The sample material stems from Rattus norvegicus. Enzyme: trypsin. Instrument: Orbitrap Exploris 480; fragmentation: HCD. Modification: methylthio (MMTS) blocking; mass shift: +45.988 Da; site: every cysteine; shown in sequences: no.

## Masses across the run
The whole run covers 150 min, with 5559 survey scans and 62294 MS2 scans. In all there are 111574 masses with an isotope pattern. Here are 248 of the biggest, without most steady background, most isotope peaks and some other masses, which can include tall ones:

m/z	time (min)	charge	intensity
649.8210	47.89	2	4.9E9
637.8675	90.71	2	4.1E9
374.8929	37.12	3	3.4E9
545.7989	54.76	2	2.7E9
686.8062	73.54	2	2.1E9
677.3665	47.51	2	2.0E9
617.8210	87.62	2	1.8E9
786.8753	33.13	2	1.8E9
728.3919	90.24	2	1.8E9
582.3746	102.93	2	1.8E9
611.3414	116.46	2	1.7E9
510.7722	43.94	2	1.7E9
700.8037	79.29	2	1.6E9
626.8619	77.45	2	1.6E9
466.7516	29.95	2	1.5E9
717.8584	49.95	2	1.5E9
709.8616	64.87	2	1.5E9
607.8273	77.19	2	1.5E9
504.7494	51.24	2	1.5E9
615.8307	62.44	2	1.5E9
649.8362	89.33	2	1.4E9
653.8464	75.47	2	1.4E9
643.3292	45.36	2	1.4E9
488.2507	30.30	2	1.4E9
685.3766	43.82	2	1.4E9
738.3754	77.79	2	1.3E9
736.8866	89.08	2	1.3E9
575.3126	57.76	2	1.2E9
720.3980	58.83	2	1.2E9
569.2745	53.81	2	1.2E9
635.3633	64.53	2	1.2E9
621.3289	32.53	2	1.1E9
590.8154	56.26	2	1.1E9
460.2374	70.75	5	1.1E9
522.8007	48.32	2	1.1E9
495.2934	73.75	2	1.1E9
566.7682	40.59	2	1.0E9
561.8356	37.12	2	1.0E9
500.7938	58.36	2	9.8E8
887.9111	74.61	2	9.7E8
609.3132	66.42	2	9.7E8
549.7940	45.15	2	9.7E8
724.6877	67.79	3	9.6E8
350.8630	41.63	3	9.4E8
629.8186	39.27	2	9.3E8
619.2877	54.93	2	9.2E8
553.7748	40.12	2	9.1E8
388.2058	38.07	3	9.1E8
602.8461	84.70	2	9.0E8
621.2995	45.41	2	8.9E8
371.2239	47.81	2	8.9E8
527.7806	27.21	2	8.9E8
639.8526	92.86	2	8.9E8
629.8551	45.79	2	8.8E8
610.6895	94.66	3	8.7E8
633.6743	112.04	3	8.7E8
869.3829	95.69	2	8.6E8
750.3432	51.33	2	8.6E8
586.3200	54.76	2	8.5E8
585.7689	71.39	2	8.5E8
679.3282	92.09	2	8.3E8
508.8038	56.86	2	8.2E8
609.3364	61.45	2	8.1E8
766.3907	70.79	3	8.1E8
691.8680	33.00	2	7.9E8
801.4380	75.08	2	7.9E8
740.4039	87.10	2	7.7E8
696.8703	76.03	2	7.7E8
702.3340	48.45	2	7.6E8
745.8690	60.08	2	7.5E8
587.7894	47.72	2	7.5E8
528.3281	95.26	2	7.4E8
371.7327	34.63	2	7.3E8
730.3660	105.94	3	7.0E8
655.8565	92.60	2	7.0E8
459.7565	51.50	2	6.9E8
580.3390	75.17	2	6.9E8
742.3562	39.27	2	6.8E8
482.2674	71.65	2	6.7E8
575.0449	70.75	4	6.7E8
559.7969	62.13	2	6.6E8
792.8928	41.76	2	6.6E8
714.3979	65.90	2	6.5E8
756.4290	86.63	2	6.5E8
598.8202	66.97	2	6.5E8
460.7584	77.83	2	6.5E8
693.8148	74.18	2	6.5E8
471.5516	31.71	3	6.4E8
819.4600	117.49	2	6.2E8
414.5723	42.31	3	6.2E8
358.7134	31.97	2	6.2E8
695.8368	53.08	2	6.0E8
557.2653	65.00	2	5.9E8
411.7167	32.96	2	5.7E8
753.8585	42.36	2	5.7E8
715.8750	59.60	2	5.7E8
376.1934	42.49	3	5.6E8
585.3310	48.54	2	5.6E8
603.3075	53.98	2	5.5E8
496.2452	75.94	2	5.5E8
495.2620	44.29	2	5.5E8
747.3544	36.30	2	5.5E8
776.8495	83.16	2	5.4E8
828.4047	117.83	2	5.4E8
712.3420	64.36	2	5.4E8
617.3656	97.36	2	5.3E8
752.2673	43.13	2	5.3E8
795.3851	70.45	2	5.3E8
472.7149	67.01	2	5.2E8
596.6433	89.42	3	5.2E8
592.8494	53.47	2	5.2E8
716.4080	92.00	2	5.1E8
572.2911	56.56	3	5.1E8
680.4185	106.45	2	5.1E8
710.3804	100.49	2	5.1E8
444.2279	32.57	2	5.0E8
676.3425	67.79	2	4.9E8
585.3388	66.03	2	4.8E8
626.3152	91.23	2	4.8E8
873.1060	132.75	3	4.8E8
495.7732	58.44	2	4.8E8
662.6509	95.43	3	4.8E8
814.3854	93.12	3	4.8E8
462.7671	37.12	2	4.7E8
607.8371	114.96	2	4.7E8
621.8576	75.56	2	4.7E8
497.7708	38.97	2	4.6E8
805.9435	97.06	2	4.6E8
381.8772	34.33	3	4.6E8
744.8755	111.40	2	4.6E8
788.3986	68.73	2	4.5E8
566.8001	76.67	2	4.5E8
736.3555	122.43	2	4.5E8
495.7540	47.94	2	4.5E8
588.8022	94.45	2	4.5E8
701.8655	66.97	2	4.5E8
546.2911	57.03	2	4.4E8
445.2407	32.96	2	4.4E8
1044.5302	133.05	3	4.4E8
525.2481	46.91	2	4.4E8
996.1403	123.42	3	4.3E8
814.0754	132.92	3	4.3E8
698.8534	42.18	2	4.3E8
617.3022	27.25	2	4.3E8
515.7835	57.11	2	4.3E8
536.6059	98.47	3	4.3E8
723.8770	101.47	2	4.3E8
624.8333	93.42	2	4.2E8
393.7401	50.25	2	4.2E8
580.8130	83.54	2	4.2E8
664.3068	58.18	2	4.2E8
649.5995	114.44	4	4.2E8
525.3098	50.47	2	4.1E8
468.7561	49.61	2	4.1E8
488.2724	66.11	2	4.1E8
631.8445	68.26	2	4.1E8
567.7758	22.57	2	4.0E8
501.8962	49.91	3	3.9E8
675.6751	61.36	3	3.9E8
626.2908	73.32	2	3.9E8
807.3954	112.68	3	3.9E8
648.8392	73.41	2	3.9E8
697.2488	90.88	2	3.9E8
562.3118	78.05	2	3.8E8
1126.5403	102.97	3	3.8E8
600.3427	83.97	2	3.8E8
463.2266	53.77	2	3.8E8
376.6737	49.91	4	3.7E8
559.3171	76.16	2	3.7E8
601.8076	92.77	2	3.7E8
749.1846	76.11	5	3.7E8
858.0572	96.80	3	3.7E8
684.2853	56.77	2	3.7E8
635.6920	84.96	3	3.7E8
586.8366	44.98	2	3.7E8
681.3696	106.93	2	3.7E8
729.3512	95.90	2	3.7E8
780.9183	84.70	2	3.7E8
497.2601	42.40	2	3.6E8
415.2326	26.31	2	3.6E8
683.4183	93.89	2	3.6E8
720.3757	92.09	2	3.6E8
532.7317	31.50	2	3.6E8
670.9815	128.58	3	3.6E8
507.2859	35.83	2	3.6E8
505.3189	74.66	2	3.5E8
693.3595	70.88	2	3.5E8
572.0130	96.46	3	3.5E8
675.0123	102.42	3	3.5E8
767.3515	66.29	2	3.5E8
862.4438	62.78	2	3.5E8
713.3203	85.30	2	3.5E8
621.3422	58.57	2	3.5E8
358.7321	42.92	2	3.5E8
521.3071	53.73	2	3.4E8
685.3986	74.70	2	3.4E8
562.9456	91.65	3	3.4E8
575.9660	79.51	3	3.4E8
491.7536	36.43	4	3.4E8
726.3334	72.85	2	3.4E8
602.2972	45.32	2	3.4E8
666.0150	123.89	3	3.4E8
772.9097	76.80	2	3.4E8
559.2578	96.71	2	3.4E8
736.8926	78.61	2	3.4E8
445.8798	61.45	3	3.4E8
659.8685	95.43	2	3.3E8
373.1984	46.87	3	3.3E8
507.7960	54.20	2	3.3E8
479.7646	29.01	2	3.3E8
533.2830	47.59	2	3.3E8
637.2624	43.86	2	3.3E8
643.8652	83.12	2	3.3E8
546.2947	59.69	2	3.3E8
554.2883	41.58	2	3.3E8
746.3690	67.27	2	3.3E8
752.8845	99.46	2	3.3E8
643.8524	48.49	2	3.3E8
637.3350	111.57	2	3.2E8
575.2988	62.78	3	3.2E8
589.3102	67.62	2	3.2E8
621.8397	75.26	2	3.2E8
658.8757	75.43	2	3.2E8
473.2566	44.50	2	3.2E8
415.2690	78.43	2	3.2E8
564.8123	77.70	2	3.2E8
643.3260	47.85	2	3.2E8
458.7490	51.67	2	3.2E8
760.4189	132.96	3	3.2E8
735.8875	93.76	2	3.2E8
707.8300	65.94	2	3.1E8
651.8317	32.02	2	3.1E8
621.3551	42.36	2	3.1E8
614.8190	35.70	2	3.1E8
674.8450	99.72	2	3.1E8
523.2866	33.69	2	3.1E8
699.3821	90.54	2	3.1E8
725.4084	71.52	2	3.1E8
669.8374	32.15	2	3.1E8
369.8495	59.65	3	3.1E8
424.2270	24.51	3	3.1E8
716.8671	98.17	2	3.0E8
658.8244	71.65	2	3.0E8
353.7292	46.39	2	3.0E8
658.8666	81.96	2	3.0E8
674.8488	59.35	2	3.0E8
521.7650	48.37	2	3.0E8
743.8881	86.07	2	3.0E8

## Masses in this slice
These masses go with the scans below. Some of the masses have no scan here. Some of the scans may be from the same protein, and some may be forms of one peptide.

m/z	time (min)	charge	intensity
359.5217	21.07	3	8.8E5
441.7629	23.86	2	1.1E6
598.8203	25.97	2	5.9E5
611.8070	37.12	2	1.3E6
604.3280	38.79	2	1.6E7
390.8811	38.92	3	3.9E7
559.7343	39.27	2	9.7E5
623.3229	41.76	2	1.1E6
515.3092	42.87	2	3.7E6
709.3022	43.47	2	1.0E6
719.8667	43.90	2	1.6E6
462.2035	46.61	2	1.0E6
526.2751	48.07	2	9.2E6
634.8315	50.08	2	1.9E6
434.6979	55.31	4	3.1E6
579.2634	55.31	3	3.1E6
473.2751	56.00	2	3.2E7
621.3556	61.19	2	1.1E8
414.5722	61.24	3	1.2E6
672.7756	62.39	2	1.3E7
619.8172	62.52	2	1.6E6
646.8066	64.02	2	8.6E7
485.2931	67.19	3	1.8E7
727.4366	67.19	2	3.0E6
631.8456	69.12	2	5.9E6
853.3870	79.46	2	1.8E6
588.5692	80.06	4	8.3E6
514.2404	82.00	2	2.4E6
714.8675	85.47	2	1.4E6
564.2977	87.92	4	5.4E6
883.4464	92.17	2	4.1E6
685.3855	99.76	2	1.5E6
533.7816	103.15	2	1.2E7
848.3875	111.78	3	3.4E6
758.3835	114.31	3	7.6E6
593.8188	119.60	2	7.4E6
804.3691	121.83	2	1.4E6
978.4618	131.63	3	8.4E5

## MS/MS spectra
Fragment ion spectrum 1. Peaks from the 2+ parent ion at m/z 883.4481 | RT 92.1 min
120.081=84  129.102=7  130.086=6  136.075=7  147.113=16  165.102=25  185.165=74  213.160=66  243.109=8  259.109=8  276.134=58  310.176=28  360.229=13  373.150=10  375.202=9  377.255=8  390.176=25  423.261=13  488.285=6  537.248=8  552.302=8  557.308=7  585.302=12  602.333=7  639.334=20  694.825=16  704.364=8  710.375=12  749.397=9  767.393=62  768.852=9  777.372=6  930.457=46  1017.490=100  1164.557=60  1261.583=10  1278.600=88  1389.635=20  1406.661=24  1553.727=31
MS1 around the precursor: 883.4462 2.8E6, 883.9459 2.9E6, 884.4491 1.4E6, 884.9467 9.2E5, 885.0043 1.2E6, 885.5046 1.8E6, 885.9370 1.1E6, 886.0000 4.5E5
Top hit: LVFQNFSYGASEIYK - near certain, 99%
Source protein: L-2-hydroxyglutarate dehydrogenase, mitochondrial (L2hgdh, D3ZVS2)
Peak assignments: y1 (147.113), y2 (310.176), y3 (423.261), y4 (552.302), y5 (639.334), y6 (710.375), y7 (767.393), y8 (930.457), y9 (1017.490), y10 (1164.557), y11 (1278.600), y12 (1406.661), y13 (1553.727), y13^2+ (777.372), b2 (213.160), b3 (360.229), b4 (488.285), b5 (602.333), b6 (749.397), y1-18 (129.102), y1-17 (130.086), y11-17 (1261.583), y12-17 (1389.635), y12-18^2+ (694.825), y13-17^2+ (768.852), b5-17 (585.302), a2 (185.165), internal-QN (243.109), internal-FQ (276.134), internal-VFQ (375.202), internal-FQN (390.176), internal-FQNF (537.248), immonium F (120.081), immonium Y (136.075)

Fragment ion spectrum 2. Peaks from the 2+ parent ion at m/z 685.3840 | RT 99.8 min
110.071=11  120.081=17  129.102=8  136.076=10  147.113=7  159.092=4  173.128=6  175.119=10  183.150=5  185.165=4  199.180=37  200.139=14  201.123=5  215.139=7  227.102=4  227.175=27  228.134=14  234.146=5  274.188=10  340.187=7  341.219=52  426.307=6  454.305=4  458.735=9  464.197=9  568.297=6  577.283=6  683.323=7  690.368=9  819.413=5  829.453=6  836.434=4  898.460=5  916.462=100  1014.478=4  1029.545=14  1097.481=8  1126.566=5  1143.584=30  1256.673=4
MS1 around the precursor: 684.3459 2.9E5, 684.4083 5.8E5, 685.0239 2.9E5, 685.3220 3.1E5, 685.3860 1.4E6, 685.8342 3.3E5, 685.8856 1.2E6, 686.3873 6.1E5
Top hit: ILNLPELIDDSK - near certain, 99%
Source protein: Succinyl-CoA:glutarate CoA-transferase (Sugct, Q68FU4)
Peak assignments: y1 (147.113), y2 (234.146), y4 (464.197), y5 (577.283), y6 (690.368), y7 (819.413), y8 (916.462), y8^2+ (458.735), y9 (1029.545), y10 (1143.584), y11 (1256.673), b2 (227.175), b3 (341.219), b4 (454.305), y1-18 (129.102), y8-18 (898.460), y10-17 (1126.566), a2 (199.180), a4 (426.307), internal-LN-28 (200.139), internal-PE (227.102), internal-LN (228.134), internal-LPE (340.187), internal-PELID (568.297), internal-PELIDD (683.323)

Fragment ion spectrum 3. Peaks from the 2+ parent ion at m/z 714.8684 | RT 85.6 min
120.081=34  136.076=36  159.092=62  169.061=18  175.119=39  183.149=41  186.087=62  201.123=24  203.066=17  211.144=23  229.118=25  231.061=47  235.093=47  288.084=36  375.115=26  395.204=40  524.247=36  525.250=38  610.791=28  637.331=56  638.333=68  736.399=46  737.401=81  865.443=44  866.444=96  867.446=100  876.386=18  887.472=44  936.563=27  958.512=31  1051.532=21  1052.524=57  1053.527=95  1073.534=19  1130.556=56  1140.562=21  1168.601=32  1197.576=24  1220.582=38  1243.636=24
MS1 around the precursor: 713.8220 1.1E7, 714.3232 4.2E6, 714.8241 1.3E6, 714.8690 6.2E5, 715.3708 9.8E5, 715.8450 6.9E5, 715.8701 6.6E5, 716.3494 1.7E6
Top hit: GQLGDAGALDAVWR - very likely, 90%
Source protein: Tyrosine-protein phosphatase non-receptor type 23 (Ptpn23, O88902)
Peak assignments: y1 (175.119), y8 (887.472), y9 (958.512), y10 (1073.534), y11 (1130.556), y12 (1243.636), b2 (186.087), b2-17 (169.061), b6-18 (524.247), immonium W (159.092)
Likely co-fragmented peptide: DDGSWEVIEGYR, charge 2, m/z 713.32; its peaks: b2 (231.061), b3 (288.084), b4 (375.115), y3 (395.204), y5 (637.331), y6 (736.399), y7 (865.443)

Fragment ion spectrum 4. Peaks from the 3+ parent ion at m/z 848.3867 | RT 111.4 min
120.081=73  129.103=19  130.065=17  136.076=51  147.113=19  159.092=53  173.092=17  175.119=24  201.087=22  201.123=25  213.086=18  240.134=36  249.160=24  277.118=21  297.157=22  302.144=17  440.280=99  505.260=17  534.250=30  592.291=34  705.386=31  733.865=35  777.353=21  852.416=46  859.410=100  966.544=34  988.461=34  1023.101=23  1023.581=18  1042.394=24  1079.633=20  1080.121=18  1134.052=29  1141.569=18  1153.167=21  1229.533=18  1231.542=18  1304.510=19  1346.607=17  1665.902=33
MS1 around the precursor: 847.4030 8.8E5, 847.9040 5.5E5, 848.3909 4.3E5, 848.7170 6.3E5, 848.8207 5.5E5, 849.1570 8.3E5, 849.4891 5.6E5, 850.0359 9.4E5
Top hit: AETSDVANAVLDGADCIM(+15.99)LSGETAK - very likely, 90%
Source protein: Pyruvate kinase PKLR (Pklr, P12928)
Peak assignments: y1 (147.113), y5 (505.260), y6 (592.291), y7 (705.386), y8 (852.416), y11 (1229.533), b2 (201.087), y1-18 (129.103), y2-17 (201.123), a2 (173.092)

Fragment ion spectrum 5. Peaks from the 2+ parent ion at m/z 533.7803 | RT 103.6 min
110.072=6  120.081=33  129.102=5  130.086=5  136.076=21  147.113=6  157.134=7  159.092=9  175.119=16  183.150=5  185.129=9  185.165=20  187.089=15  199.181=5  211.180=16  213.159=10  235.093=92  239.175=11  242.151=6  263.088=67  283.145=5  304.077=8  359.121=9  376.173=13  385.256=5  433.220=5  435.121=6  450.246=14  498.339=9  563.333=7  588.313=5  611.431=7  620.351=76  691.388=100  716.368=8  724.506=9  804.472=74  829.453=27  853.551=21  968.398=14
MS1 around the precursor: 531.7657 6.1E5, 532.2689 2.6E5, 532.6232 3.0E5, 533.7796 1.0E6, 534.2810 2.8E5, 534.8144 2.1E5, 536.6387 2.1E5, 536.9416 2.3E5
Top hit: CLLAGLFQR - near certain, 99%
Source protein: Lysophosphatidic acid phosphatase type 6 (Acp6, F6Q1U6)
Peak assignments: y1 (175.119), y3 (450.246), y4 (563.333), y5 (620.351), y6 (691.388), y7 (804.472), b2 (263.088), b3 (376.173), y3-17 (433.220), a2 (235.093), internal-LA-28 (157.134), internal-LA (185.129), internal-LAG (242.151), immonium F (120.081)

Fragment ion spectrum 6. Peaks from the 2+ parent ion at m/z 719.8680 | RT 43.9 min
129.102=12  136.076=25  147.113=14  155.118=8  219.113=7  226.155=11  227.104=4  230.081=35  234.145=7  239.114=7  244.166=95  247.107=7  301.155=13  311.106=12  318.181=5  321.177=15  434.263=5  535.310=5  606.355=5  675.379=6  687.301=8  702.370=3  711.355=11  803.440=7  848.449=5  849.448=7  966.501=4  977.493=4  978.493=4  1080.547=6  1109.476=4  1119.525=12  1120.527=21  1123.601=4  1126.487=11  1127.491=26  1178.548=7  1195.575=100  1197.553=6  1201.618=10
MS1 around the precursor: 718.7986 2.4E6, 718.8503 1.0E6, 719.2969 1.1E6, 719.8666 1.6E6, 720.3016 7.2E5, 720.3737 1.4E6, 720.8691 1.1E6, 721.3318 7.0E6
Top hit: REYLLQYNDPK - near certain, 99%
Source protein: NADH dehydrogenase [ubiquinone] 1 beta subcomplex subunit 4 (Ndufb4, A0A8I5ZPY8)
Peak assignments: y1 (147.113), y2 (244.166), b5 (675.379), b6 (803.440), b7 (966.501), b8 (1080.547), b9 (1195.575), y1-18 (129.102), y2-18 (226.155), b9-17 (1178.548), precursor-17^2+ (711.355), immonium Y (136.076)
Likely co-fragmented peptide: YM(+15.99)CENQATISSK, charge 2, m/z 718.80; its peaks: y2 (234.145), b2 (311.106), y3 (321.177), y4 (434.263), y5 (535.310), y8 (848.449), y9 (977.493), y10 (1126.487)

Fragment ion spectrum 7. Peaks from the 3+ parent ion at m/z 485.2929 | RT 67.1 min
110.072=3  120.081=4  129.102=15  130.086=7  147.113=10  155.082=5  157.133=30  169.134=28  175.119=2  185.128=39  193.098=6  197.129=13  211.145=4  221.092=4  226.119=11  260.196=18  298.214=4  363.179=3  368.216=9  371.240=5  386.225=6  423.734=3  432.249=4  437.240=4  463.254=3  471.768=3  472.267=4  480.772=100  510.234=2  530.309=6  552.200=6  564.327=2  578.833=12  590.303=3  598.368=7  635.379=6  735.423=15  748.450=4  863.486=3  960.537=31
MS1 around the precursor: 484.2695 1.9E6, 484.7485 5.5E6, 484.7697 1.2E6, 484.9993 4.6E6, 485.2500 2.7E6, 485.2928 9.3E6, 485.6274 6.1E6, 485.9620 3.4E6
Top hit: ALLPVPQHLNPVR - near certain, 99%
Source protein: 2-hydroxyacyl-CoA lyase 2 (Ilvbl, A6K931)
Peak assignments: y1 (175.119), y3 (371.240), y5 (598.368), y6 (735.423), y6^2+ (368.216), y7 (863.486), y7^2+ (432.249), y8 (960.537), y8^2+ (480.772), y9^2+ (530.309), y10^2+ (578.833), y10^3+ (386.225), y11^2+ (635.379), b2 (185.128), b3 (298.214), y7-17^2+ (423.734), a2 (157.133), internal-PV-28 (169.134), internal-PV (197.129), internal-LP (211.145), internal-PQ (226.119), internal-PQH (363.179), internal-PQHLN (590.303), immonium H (110.072)

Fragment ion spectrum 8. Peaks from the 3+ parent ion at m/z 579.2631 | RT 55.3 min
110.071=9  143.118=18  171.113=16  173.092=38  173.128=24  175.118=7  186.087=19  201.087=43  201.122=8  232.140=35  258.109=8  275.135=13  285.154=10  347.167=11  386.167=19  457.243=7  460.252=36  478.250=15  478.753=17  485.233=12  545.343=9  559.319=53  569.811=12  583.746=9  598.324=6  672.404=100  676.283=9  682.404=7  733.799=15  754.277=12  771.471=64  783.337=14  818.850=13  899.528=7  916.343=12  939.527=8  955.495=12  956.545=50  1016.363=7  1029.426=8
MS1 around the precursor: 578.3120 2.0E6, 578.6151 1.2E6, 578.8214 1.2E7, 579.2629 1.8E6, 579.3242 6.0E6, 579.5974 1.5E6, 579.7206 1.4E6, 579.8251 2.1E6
Top hit: VAVDGQHICEYYHR - near certain, 99%
Source protein: Galectin-9 (Lgals9, P97840)
Peak assignments: y1 (175.118), y6 (916.343), y7 (1029.426), y8^2+ (583.746), y10^2+ (676.283), y11^2+ (733.799), y12^2+ (783.337), y13^2+ (818.850), b2 (171.113), a2 (143.118), immonium H (110.071)
Likely co-fragmented peptide: AEGQVLVLDGR, charge 2, m/z 578.82; its peaks: b2 (201.087), y2 (232.140), b3 (258.109), y3 (347.167), b4 (386.167), y4 (460.252), b5 (485.233), y5 (559.319), y6 (672.404), y7 (771.471), y8 (899.528), y9 (956.545)

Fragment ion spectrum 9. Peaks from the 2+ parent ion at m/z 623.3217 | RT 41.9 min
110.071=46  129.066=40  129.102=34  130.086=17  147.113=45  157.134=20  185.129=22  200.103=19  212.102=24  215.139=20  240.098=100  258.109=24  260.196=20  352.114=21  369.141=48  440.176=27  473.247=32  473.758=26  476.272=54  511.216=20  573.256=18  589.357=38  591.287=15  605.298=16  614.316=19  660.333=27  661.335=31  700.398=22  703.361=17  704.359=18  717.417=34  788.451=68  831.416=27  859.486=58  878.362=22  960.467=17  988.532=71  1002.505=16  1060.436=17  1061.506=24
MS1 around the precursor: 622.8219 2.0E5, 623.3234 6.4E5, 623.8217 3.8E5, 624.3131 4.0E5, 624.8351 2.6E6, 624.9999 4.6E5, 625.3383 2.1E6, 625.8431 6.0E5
Top hit: EQEAAQISELK - near certain, 99%
Source protein: Nuclear mitotic apparatus protein 1 (Numa1, F1LW91)
Peak assignments: y1 (147.113), y2 (260.196), y4 (476.272), y5 (589.357), y6 (717.417), y7 (788.451), y8 (859.486), y9 (988.532), b2 (258.109), y1-18 (129.102), y1-17 (130.086), y6-17 (700.398), b2-18 (240.098), b3-18 (369.141), b4-18 (440.176), b5-18 (511.216), precursor-18^2+ (614.316), internal-AQ (200.103)

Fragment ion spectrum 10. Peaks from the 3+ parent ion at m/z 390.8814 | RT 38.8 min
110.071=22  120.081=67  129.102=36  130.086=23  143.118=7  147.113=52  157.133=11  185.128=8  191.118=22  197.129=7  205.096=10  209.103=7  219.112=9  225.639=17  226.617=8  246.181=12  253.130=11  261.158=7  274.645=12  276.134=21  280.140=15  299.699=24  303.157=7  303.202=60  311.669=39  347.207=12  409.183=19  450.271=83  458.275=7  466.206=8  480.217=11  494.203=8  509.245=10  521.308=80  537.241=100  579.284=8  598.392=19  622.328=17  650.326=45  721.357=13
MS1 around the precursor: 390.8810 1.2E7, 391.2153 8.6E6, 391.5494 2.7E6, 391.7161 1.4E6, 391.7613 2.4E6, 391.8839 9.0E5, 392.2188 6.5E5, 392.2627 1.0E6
Top hit: AAHEAGLAFGVK - near certain, 99%
Source protein: Hydroxyproline dehydrogenase (Prodh2, Q2V057)
Peak assignments: y1 (147.113), y2 (246.181), y3 (303.202), y4 (450.271), y4^2+ (225.639), y5 (521.308), y5^2+ (261.158), b3 (280.140), b4 (409.183), b4^2+ (205.096), b5 (480.217), b6 (537.241), b7 (650.326), b8 (721.357), y1-18 (129.102), y1-17 (130.086), a6 (509.245), a7 (622.328), internal-LA-28 (157.133), internal-LA (185.128), internal-AF-28 (191.118), internal-AH (209.103), internal-AF (219.112), internal-AFG (276.134), immonium H (110.071), immonium F (120.081)

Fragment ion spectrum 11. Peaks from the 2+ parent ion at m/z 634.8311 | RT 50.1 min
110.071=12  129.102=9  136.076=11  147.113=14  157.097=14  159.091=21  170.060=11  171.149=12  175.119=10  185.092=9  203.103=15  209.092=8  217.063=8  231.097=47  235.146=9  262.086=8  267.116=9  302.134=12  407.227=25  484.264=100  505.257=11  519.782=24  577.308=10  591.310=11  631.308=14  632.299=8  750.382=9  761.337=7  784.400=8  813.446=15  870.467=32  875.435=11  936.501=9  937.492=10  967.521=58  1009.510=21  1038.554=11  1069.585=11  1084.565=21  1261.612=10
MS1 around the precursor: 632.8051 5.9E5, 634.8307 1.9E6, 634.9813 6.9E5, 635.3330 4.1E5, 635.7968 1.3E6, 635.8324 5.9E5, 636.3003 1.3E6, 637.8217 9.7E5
Top hit: TEAPGPEVEALR - very likely, 90%
Source protein: Nuclear mitotic apparatus protein 1 (Numa1, F1LW91)
Peak assignments: y1 (175.119), y7 (813.446), y7^2+ (407.227), y8 (870.467), y9 (967.521), y9^2+ (484.264), y10 (1038.554), y10^2+ (519.782), b2 (231.097), b3 (302.134), a2 (203.103)

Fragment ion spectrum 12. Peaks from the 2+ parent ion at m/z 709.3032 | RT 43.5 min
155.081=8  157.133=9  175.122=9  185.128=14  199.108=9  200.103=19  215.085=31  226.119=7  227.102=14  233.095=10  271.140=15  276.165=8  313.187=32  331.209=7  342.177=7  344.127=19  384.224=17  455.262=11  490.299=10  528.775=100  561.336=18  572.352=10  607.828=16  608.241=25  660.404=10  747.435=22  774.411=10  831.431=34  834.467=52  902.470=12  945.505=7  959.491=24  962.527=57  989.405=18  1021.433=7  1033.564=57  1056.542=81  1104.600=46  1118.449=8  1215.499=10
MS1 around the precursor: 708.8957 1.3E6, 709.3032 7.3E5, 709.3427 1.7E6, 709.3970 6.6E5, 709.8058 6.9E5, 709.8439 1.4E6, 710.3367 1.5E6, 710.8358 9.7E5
Top hit: TTPECGSTGYVEK - very likely, 90%
Source protein: Protein JTB (Jtb, O88823)
Peak assignments: y9 (989.405), y10 (1118.449), y11 (1215.499)

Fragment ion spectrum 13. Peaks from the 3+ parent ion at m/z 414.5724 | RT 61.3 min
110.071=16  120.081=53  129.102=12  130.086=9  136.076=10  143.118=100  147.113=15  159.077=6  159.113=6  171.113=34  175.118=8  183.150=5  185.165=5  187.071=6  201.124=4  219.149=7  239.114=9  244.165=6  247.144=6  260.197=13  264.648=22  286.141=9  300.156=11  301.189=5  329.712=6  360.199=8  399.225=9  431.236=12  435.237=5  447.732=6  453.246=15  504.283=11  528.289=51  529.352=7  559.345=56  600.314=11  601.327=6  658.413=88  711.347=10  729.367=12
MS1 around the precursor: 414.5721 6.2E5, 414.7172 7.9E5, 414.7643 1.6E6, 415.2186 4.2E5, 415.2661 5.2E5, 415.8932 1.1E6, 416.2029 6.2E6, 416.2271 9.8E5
Top hit: VFVTGPLPAQGR - near certain, 99%
Source protein: RCG54768, isoform CRA_b (rCG_54768, A6IJ79)
Peak assignments: y1 (175.118), y3 (360.199), y4 (431.236), y5 (528.289), y5^2+ (264.648), b2 (247.144), b5 (504.283), a2 (219.149), immonium F (120.081)

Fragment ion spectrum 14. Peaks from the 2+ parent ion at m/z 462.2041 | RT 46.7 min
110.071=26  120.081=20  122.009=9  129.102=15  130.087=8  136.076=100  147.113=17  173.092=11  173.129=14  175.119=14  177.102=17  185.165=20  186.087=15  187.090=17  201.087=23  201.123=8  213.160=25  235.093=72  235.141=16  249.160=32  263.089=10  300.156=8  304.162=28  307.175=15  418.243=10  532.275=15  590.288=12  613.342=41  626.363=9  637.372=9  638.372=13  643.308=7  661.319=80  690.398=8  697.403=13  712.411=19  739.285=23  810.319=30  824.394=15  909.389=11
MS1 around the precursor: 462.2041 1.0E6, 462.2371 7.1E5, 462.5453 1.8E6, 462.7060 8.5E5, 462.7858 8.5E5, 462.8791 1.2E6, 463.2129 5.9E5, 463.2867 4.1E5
Top hit: CIELDER - very likely, 85%; alternatively MMEEIDR - long shot, 10%
The fragments do not clearly separate these candidates.
Source protein: COP9 signalosome complex subunit 3 (Cops3, Q68FW9)
Peak assignments (first sequence): y1 (175.119), y2 (304.162), y4 (532.275), y5 (661.319), b2 (263.089), y5-18 (643.308), a1 (122.009), a2 (235.093)
Likely co-fragmented peptide: YLAEVACGDDRK, charge 3, m/z 462.55; its peaks: y1 (147.113), y3 (418.243), y5 (590.288), y6 (739.285), y7 (810.319), y8 (909.389)

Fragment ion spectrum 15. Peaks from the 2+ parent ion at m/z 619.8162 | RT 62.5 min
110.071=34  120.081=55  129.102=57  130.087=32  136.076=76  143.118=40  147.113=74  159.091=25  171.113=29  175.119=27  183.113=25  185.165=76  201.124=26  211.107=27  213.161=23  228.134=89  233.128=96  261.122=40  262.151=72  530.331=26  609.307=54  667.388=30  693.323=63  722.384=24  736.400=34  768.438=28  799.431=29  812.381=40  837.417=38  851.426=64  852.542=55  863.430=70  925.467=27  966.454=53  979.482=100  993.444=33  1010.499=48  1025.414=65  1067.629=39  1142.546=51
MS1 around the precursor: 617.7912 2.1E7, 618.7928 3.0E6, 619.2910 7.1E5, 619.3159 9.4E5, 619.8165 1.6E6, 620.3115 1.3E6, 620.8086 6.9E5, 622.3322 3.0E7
Top hit: (-17.03)-QDLMTHGINVK - very likely, 90%; alternatively LNFGLAM(+15.99)EQAK at M+1 - long shot, 5%
The fragments do not clearly separate these candidates.
Source protein: cysteine--tRNA ligase (Cars2, A0A8I5ZXZ9)
Peak assignments (first sequence): y1 (147.113), y5 (530.331), y6 (667.388), y7 (768.438), b9 (993.444), y1-18 (129.102), y1-17 (130.087), immonium H (110.071)

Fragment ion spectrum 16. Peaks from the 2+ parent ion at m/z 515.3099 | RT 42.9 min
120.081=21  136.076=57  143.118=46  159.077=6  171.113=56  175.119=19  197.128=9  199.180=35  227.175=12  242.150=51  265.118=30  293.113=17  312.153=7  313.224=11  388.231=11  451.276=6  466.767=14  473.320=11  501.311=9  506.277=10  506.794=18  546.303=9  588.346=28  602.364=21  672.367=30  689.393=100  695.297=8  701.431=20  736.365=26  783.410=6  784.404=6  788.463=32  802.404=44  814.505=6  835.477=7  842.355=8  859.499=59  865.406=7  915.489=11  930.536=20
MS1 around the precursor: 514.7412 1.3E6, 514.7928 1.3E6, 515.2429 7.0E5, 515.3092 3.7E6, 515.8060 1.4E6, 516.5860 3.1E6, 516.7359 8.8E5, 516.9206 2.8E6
Top hit: VAAVSTIVNR - near certain, 99%
Source protein: Calcium-independent phospholipase A2-gamma (Pnpla8, D3ZRC4)
Peak assignments: y1 (175.119), y3 (388.231), y4 (501.311), y5 (602.364), y6 (689.393), y7 (788.463), y8 (859.499), y9 (930.536), b2 (171.113), b3 (242.150), y6-17 (672.367), a2 (143.118), precursor-17^2+ (506.794)

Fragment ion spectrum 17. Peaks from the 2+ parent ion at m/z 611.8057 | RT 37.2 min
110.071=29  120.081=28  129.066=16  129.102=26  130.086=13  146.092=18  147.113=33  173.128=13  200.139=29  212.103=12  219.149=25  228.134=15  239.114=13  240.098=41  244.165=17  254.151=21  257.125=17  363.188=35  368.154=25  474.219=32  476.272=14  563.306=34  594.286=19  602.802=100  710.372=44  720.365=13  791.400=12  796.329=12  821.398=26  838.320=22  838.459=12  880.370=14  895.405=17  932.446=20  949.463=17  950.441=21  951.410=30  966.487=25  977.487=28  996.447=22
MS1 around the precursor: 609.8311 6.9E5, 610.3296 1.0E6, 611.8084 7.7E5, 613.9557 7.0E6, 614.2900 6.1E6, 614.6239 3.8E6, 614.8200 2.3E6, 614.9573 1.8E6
Top hit: QQQQFSLSEK - near certain, 99%
Source protein: Trimeric intracellular cation channel type B (Tmem38b, Q68FV1)
Peak assignments: y1 (147.113), y3 (363.188), y4 (476.272), y5 (563.306), y6 (710.372), y8 (966.487), b2 (257.125), y1-18 (129.102), y1-17 (130.086), y7-17 (821.398), y8-17 (949.463), b2-18 (239.114), b2-17 (240.098), b3-17 (368.154), precursor-18^2+ (602.802), immonium F (120.081)

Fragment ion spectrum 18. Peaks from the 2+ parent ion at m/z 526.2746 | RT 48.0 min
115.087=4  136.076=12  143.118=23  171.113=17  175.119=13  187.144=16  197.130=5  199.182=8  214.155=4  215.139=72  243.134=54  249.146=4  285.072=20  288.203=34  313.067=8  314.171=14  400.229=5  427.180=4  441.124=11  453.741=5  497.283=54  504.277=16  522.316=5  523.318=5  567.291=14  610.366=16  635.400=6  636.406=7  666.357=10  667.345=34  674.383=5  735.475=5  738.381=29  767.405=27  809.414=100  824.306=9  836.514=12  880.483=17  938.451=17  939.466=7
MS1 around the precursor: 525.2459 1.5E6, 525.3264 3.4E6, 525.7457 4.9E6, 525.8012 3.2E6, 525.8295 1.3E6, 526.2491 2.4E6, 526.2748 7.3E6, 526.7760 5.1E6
Top hit: LEAAYTDLR - near certain, 99%
Source protein: Tubulin-specific chaperone A (Tbca, Q6PEC1)
Peak assignments: y1 (175.119), y2 (288.203), y4 (504.277), y5 (667.345), y6 (738.381), y7 (809.414), y8 (938.451), b2 (243.134), b3 (314.171), a2 (215.139), immonium Y (136.076)

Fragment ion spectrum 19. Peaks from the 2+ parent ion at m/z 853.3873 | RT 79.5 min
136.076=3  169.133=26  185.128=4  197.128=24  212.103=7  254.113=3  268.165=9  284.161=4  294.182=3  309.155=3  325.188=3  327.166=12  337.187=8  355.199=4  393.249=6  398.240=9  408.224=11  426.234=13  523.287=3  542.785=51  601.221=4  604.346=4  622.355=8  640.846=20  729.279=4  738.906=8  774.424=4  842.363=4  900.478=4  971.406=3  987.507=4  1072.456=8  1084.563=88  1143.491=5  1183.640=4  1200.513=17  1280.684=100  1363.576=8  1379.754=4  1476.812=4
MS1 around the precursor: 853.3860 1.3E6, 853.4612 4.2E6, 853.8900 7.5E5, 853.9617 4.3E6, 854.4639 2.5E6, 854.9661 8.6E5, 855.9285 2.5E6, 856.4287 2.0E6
Top hit: LASAYGATELQGYCGR - very likely, 90%
Source protein: Galectin-3-binding protein (Lgals3bp, O70513)
Peak assignments: y5 (601.221), y6 (729.279), y7 (842.363), y8 (971.406), y9 (1072.456), y10 (1143.491), y11 (1200.513), y12 (1363.576), b2 (185.128), b4-18 (325.188), immonium Y (136.076)
Likely co-fragmented peptide: ASAPVPVPSGPSEELLR, charge 2, m/z 853.46; its peaks: b4 (327.166), b5 (426.234), b6 (523.287), b7 (622.355), y8 (900.478), y9 (987.507), y10 (1084.563), y12 (1280.684), y13 (1379.754), y14 (1476.812)

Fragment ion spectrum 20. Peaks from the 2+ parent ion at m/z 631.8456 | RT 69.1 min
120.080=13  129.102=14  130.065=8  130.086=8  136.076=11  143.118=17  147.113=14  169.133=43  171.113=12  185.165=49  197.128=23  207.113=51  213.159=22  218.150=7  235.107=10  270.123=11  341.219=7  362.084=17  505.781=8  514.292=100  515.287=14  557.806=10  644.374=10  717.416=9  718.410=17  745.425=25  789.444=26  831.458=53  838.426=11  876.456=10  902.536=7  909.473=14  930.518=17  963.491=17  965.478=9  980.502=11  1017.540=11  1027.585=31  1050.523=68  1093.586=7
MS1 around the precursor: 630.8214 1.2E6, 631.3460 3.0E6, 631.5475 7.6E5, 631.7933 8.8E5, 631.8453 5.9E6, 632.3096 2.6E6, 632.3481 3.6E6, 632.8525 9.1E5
Top hit: VLSSMTDAVLAR - very likely, 95%
Source protein: Ornithine transcarbamylase, mitochondrial (Otc, P00481)
Peak assignments: y6 (644.374), y7 (745.425), y8 (876.456), y9 (963.491), y10 (1050.523), b2 (213.159), b10 (1017.540), a2 (185.165)

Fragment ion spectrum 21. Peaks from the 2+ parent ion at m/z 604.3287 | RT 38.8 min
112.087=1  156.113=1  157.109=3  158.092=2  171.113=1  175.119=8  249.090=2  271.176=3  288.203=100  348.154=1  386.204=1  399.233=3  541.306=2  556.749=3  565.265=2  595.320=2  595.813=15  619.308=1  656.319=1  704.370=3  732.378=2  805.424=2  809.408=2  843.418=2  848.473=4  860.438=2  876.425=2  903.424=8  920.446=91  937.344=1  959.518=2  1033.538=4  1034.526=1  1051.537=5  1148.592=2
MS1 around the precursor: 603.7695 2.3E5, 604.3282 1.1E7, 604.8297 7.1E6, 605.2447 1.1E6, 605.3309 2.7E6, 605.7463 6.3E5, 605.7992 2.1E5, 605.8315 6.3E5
Relative to scan 18, the neutral mass is about 156.11 Da heavier. Shared peaks include scan 18's y1, y2 and y7. Moved by the same mass: that scan's b2 to 399.233 (b3 here).
Top hit: RLEAAYTDLR - near certain, 99%
Source protein: Tubulin-specific chaperone A (Tbca, Q6PEC1)
Peak assignments: y1 (175.119), y2 (288.203), y7 (809.408), y9 (1051.537), b3 (399.233), b5 (541.306), b6 (704.370), b7 (805.424), b8 (920.446), b9 (1033.538), y1-18 (157.109), y1-17 (158.092), y2-17 (271.176), y3-17 (386.204), y9-17 (1034.526), b8-17 (903.424), precursor-18^2+ (595.320), precursor-17^2+ (595.813), immonium R-17 (112.087)

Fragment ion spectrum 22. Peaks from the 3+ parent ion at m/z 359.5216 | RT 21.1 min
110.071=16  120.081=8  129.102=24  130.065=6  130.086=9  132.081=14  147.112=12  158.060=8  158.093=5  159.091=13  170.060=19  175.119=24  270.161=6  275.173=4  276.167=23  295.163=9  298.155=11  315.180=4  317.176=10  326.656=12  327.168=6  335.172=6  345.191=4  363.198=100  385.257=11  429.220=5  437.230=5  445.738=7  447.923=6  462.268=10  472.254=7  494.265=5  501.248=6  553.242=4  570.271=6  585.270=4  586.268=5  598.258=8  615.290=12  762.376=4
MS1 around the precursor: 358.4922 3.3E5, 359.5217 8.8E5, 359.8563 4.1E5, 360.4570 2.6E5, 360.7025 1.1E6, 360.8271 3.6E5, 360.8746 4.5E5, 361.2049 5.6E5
Top hit: WKGENVSTR - near certain, 99%
Source protein: Long-chain fatty acid transport protein 5 (Slc27a5, Q9ES38)
Peak assignments: y1 (175.119), y2 (276.167), y3 (363.198), y4 (462.268), y7 (762.376), y8^2+ (445.738), b2 (315.180), b2^2+ (158.093), b4 (501.248), b5 (615.290), y3-18 (345.191), y8-17^2+ (437.230), b2-17 (298.155), b5-17 (598.258), immonium W (159.091)

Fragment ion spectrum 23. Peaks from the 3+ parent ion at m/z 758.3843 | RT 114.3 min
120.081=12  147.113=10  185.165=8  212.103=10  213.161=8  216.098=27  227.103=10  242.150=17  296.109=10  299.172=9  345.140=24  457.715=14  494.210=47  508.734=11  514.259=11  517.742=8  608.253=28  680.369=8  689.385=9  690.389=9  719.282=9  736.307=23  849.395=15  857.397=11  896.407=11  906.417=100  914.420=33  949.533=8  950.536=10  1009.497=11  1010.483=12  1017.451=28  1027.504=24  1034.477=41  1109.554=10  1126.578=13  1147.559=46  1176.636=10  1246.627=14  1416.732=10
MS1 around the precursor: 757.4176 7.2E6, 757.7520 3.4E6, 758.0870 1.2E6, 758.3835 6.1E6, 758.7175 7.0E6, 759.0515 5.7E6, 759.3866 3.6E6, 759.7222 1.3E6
Top hit: TNELGDAGVGLVLQGLQNPTCK - near certain, 99%
Source protein: Ribonuclease inhibitor (Rnh1, P29315)
Peak assignments: y1 (147.113), y2 (296.109), y4 (494.210), y5 (608.253), y6 (736.307), y7 (849.395), y8 (906.417), y9 (1034.477), y9^2+ (517.742), y10 (1147.559), y11 (1246.627), y13 (1416.732), b2 (216.098), b3 (345.140), b9 (857.397), b10 (914.420), b11 (1027.504), b12 (1126.578), y6-17 (719.282), y9-17 (1017.451), y9-18^2+ (508.734), b10-18 (896.407), b11-18 (1009.497), b11-17 (1010.483), b12-17 (1109.554), internal-LV-28 (185.165), internal-NP (212.103), internal-LV (213.161), internal-LQ (242.150), internal-LQG (299.172)

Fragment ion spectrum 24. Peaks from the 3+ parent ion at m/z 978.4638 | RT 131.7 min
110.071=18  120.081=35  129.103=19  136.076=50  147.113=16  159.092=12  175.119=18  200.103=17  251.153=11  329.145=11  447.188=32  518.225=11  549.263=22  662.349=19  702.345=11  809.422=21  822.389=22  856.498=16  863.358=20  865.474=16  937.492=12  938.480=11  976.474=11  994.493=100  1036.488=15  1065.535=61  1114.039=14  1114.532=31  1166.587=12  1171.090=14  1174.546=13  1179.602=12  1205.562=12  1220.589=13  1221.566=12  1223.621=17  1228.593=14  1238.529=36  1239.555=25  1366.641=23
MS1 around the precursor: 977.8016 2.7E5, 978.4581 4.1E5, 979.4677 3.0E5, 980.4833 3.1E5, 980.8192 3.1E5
Top hit: GQGVYLGM(+15.99)PGCLPAYDALAGQFIEASSR - very likely, 90%
Source protein: Endoplasmic reticulum resident protein 29 (Erp29, P52555)
Peak assignments: y1 (175.119), y5 (549.263), y6 (662.349), y7 (809.422), y8 (937.492), y9 (994.493), y10 (1065.535), b8 (822.389), b10 (976.474), b12 (1238.529), b12-64 (1174.546), internal-PAYD (447.188), internal-PAYDA (518.225), immonium F (120.081), immonium Y (136.076)

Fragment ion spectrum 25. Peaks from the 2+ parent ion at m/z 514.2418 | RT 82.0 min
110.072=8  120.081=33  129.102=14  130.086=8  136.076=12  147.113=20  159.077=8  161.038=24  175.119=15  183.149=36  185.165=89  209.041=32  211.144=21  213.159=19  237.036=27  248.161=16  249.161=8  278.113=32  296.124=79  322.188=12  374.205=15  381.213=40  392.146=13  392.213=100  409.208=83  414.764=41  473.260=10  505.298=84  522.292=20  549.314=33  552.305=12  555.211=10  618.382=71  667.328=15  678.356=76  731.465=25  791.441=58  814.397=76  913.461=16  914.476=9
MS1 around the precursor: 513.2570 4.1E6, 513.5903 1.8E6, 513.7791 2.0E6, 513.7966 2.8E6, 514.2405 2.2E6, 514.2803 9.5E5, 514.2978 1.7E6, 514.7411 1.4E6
Top hit: SCIENIFR - near certain, 99%
Source protein: Inositol-3-phosphate synthase 1 (Isyna1, Q6AYK3)
Peak assignments: y1 (175.119), y2 (322.188), y4 (549.314), y5 (678.356), y6 (791.441), b2 (237.036), a2 (209.041), immonium F (120.081)

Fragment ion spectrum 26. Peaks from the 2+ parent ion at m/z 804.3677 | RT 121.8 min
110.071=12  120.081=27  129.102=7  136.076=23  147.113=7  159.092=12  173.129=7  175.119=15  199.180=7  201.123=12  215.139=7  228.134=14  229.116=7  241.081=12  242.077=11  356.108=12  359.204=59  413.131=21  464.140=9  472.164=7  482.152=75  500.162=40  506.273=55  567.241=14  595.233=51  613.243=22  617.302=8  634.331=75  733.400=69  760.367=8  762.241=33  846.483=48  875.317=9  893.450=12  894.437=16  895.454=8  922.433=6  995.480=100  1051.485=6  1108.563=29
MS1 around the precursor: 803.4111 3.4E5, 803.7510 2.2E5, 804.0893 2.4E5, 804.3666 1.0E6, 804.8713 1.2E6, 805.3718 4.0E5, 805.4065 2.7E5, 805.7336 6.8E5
Top hit: (-17.03)-QEDGSLCLVQFPSR - near certain, 99%
Source protein: Signal recognition particle 19 kDa protein (Srp19, A0A8I6AFH8)
Peak assignments: y1 (175.119), y3 (359.204), y4 (506.273), y5 (634.331), y6 (733.400), y7 (846.483), y8 (995.480), y9 (1108.563), b2 (241.081), b3 (356.108), b4 (413.131), b5 (500.162), b6 (613.243), b7 (762.241), y5-17 (617.302), b5-18 (482.152), b6-18 (595.233), a5 (472.164), internal-SL-28 (173.129), internal-SL (201.123), internal-VQ (228.134), immonium F (120.081)

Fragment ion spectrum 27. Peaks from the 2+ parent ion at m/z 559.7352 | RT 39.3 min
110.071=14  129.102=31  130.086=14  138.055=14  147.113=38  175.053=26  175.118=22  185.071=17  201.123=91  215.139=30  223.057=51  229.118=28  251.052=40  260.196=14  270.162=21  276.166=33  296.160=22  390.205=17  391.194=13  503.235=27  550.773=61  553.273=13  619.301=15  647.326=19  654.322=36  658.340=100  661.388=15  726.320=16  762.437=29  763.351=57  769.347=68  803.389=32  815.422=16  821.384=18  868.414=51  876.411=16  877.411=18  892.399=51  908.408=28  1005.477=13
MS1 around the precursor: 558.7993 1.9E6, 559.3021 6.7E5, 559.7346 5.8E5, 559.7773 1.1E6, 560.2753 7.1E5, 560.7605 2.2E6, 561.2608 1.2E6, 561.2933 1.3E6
Top hit: TCVDTYTNR - near certain, 99%
Source protein: Dual E2 ubiquitin-conjugating enzyme/E3 ubiquitin-protein ligase BIRC6 (Birc6, A0A0G2JZ53)
Peak assignments: y1 (175.118), y3 (390.205), y4 (553.273), y5 (654.322), y6 (769.347), y7 (868.414), b2 (251.052), a2 (223.057)

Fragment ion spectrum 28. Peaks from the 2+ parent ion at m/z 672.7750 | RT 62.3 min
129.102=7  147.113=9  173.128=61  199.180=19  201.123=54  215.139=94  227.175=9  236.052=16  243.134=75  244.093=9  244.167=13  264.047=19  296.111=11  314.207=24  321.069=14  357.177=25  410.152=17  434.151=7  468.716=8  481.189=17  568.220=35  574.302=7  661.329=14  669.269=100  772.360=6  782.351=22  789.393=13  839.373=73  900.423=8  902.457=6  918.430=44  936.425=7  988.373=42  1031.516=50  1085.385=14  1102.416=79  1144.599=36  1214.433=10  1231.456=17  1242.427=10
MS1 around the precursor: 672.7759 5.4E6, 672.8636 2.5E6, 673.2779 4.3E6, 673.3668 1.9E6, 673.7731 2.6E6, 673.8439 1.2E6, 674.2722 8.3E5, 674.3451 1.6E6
Top hit: LENCGITSANCK - near certain, 99%
Source protein: Ribonuclease inhibitor (Rnh1, P29315)
Peak assignments: y1 (147.113), y2 (296.111), y3 (410.152), y4 (481.189), y5 (568.220), y6 (669.269), y7 (782.351), y8 (839.373), y9 (988.373), y10 (1102.416), y11 (1231.456), b2 (243.134), b3 (357.177), y1-18 (129.102), y10-17 (1085.385), y11-17 (1214.433), a2 (215.139), internal-NC-28 (236.052), internal-EN (244.093), internal-NC (264.047), internal-NCG (321.069), internal-NCGI (434.151)
Likely co-fragmented peptide: TVIIEQSWGSPK, charge 2, m/z 672.87; its peaks: b2 (201.123), y2 (244.167), b3 (314.207), y5 (574.302), y6 (661.329), y7 (789.393), y8 (918.430), y9 (1031.516), y10 (1144.599)

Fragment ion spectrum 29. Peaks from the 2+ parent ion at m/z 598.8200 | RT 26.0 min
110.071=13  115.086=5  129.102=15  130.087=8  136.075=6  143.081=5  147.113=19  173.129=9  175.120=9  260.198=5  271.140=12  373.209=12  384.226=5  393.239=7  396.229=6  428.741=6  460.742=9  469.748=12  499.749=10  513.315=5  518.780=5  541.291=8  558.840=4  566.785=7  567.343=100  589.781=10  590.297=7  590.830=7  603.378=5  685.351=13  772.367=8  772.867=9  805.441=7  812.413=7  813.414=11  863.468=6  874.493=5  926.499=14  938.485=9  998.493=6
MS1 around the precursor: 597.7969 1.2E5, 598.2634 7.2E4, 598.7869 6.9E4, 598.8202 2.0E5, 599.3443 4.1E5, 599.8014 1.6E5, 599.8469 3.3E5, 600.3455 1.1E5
Top hit: AAQLQGSPAPEK - near certain, 99%
Source protein: Nuclear mitotic apparatus protein 1 (Numa1, F1LW91)
Peak assignments: y1 (147.113), y3 (373.209), y5 (541.291), y7 (685.351), y8 (813.414), y9 (926.499), b2 (143.081), b3 (271.140), b4 (384.226), y1-18 (129.102), y1-17 (130.087), y10-18^2+ (518.780), a2 (115.086), precursor-17^2+ (590.297)

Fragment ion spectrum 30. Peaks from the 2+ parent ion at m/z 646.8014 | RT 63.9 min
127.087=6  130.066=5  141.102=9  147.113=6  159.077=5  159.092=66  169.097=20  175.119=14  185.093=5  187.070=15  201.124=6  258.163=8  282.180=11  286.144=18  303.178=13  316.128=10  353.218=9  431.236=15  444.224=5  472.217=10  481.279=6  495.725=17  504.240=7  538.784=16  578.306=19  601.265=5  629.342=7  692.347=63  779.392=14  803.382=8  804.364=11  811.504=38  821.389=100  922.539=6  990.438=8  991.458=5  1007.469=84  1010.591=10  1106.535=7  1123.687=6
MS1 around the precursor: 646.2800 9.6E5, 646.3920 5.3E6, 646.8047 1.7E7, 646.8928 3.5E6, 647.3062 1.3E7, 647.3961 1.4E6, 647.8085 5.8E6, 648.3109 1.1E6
Top hit: ADVWENFQQR - very likely, 90%
Source protein: Long-chain fatty acid transport protein 5 (Slc27a5, Q9ES38)
Peak assignments: y1 (175.119), y2 (303.178), y3 (431.236), y4 (578.306), y5 (692.347), y6 (821.389), y7 (1007.469), y7^2+ (504.240), y8 (1106.535), b2 (187.070), b3 (286.144), b4 (472.217), b5 (601.265), b8 (990.438), y6-18 (803.382), y6-17 (804.364), y7-17^2+ (495.725), a2 (159.077), a4 (444.224), internal-WE (316.128), immonium W (159.092)

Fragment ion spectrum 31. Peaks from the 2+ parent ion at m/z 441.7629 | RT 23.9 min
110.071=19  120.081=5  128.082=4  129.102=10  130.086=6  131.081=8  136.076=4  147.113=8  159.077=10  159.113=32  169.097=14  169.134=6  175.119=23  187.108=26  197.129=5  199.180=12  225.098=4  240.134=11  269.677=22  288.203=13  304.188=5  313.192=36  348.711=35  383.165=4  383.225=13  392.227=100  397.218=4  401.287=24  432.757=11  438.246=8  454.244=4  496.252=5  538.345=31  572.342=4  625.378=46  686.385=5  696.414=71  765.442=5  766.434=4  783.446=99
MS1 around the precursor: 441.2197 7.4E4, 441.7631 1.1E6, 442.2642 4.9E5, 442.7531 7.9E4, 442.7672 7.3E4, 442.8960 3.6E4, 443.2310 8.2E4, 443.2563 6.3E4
Top hit: VSASHIIR - near certain, 99%
Source protein: P-type phospholipid transporter (Abcb1a, A0A9K3Y745)
Peak assignments: y1 (175.119), y2 (288.203), y3 (401.287), y4 (538.345), y4^2+ (269.677), y5 (625.378), y5^2+ (313.192), y6 (696.414), y6^2+ (348.711), y7 (783.446), y7^2+ (392.227), b2 (187.108), y5-18^2+ (304.188), y7-18 (765.442), y7-18^2+ (383.225), b2-18 (169.097), b3-18 (240.134), a2 (159.113), precursor-18^2+ (432.757), internal-SA-28 (131.081), internal-SA (159.077), internal-SH (225.098), internal-SASH (383.165), immonium H (110.071)

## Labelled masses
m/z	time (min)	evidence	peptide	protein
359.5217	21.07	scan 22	WKGENVSTR	Slc27a5
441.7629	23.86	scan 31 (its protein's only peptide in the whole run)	VSASHIIR	Abcb1a (rests on one peptide)
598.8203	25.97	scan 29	AAQLQGSPAPEK	Numa1
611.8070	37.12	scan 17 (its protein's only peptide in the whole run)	QQQQFSLSEK	Tmem38b (rests on one peptide)
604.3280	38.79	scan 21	RLEAAYTDLR	Tbca
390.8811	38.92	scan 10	AAHEAGLAFGVK	Prodh2
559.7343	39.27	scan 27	TCVDTYTNR	Birc6
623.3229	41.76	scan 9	EQEAAQISELK	Numa1
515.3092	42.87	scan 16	VAAVSTIVNR	Pnpla8
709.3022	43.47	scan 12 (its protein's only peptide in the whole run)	TTPECGSTGYVEK	Jtb (rests on one peptide)
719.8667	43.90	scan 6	REYLLQYNDPK	Ndufb4
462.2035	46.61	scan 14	CIELDER	Cops3
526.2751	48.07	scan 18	LEAAYTDLR	Tbca
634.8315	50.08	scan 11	TEAPGPEVEALR	Numa1
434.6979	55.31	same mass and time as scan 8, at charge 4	VAVDGQHICEYYHR	Lgals9
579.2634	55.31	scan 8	VAVDGQHICEYYHR	Lgals9
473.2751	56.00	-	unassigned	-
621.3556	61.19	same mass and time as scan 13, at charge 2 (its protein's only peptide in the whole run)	VFVTGPLPAQGR	RCG54768, isoform CRA_b (A6IJ79) (rests on one peptide)
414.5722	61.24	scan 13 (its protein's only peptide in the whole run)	VFVTGPLPAQGR	RCG54768, isoform CRA_b (A6IJ79) (rests on one peptide)
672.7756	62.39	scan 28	LENCGITSANCK	Rnh1
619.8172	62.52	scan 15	(-17.03)-QDLMTHGINVK	Cars2
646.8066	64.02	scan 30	ADVWENFQQR	Slc27a5
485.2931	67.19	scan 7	ALLPVPQHLNPVR	Ilvbl
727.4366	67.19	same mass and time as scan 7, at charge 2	ALLPVPQHLNPVR	Ilvbl
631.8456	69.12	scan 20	VLSSMTDAVLAR	Otc
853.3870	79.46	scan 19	LASAYGATELQGYCGR	Lgals3bp
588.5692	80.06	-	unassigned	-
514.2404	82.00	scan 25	SCIENIFR	Isyna1
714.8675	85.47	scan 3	GQLGDAGALDAVWR	Ptpn23
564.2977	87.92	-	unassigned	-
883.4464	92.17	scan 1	LVFQNFSYGASEIYK	L2hgdh
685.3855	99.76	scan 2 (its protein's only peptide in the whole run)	ILNLPELIDDSK	Sugct (rests on one peptide)
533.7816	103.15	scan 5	CLLAGLFQR	Acp6
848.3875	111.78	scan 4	AETSDVANAVLDGADCIM(+15.99)LSGETAK	Pklr
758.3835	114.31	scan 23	TNELGDAGVGLVLQGLQNPTCK	Rnh1
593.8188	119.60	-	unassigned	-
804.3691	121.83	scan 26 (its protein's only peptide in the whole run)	(-17.03)-QEDGSLCLVQFPSR	Srp19 (rests on one peptide)
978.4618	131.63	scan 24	GQGVYLGM(+15.99)PGCLPAYDALAGQFIEASSR	Erp29

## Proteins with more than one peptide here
- Scans 9, 11 and 29: 3 peptides of Nuclear mitotic apparatus protein 1 (Numa1, F1LW91). These scans cover residues 392-403, 1058-1068 and 1109-1120 of its 2106 residues.
- Scans 18 and 21: 2 peptides of Tubulin-specific chaperone A (Tbca, Q6PEC1). These scans cover residues 70-79 of its 108 residues.
- Scans 22 and 30: 2 peptides of Long-chain fatty acid transport protein 5 (Slc27a5, Q9ES38). These scans cover residues 413-422 and 557-565 of its 690 residues.
- Scans 23 and 28: 2 peptides of Ribonuclease inhibitor (Rnh1, P29315). These scans cover residues 60-81 and 201-212 of its 456 residues.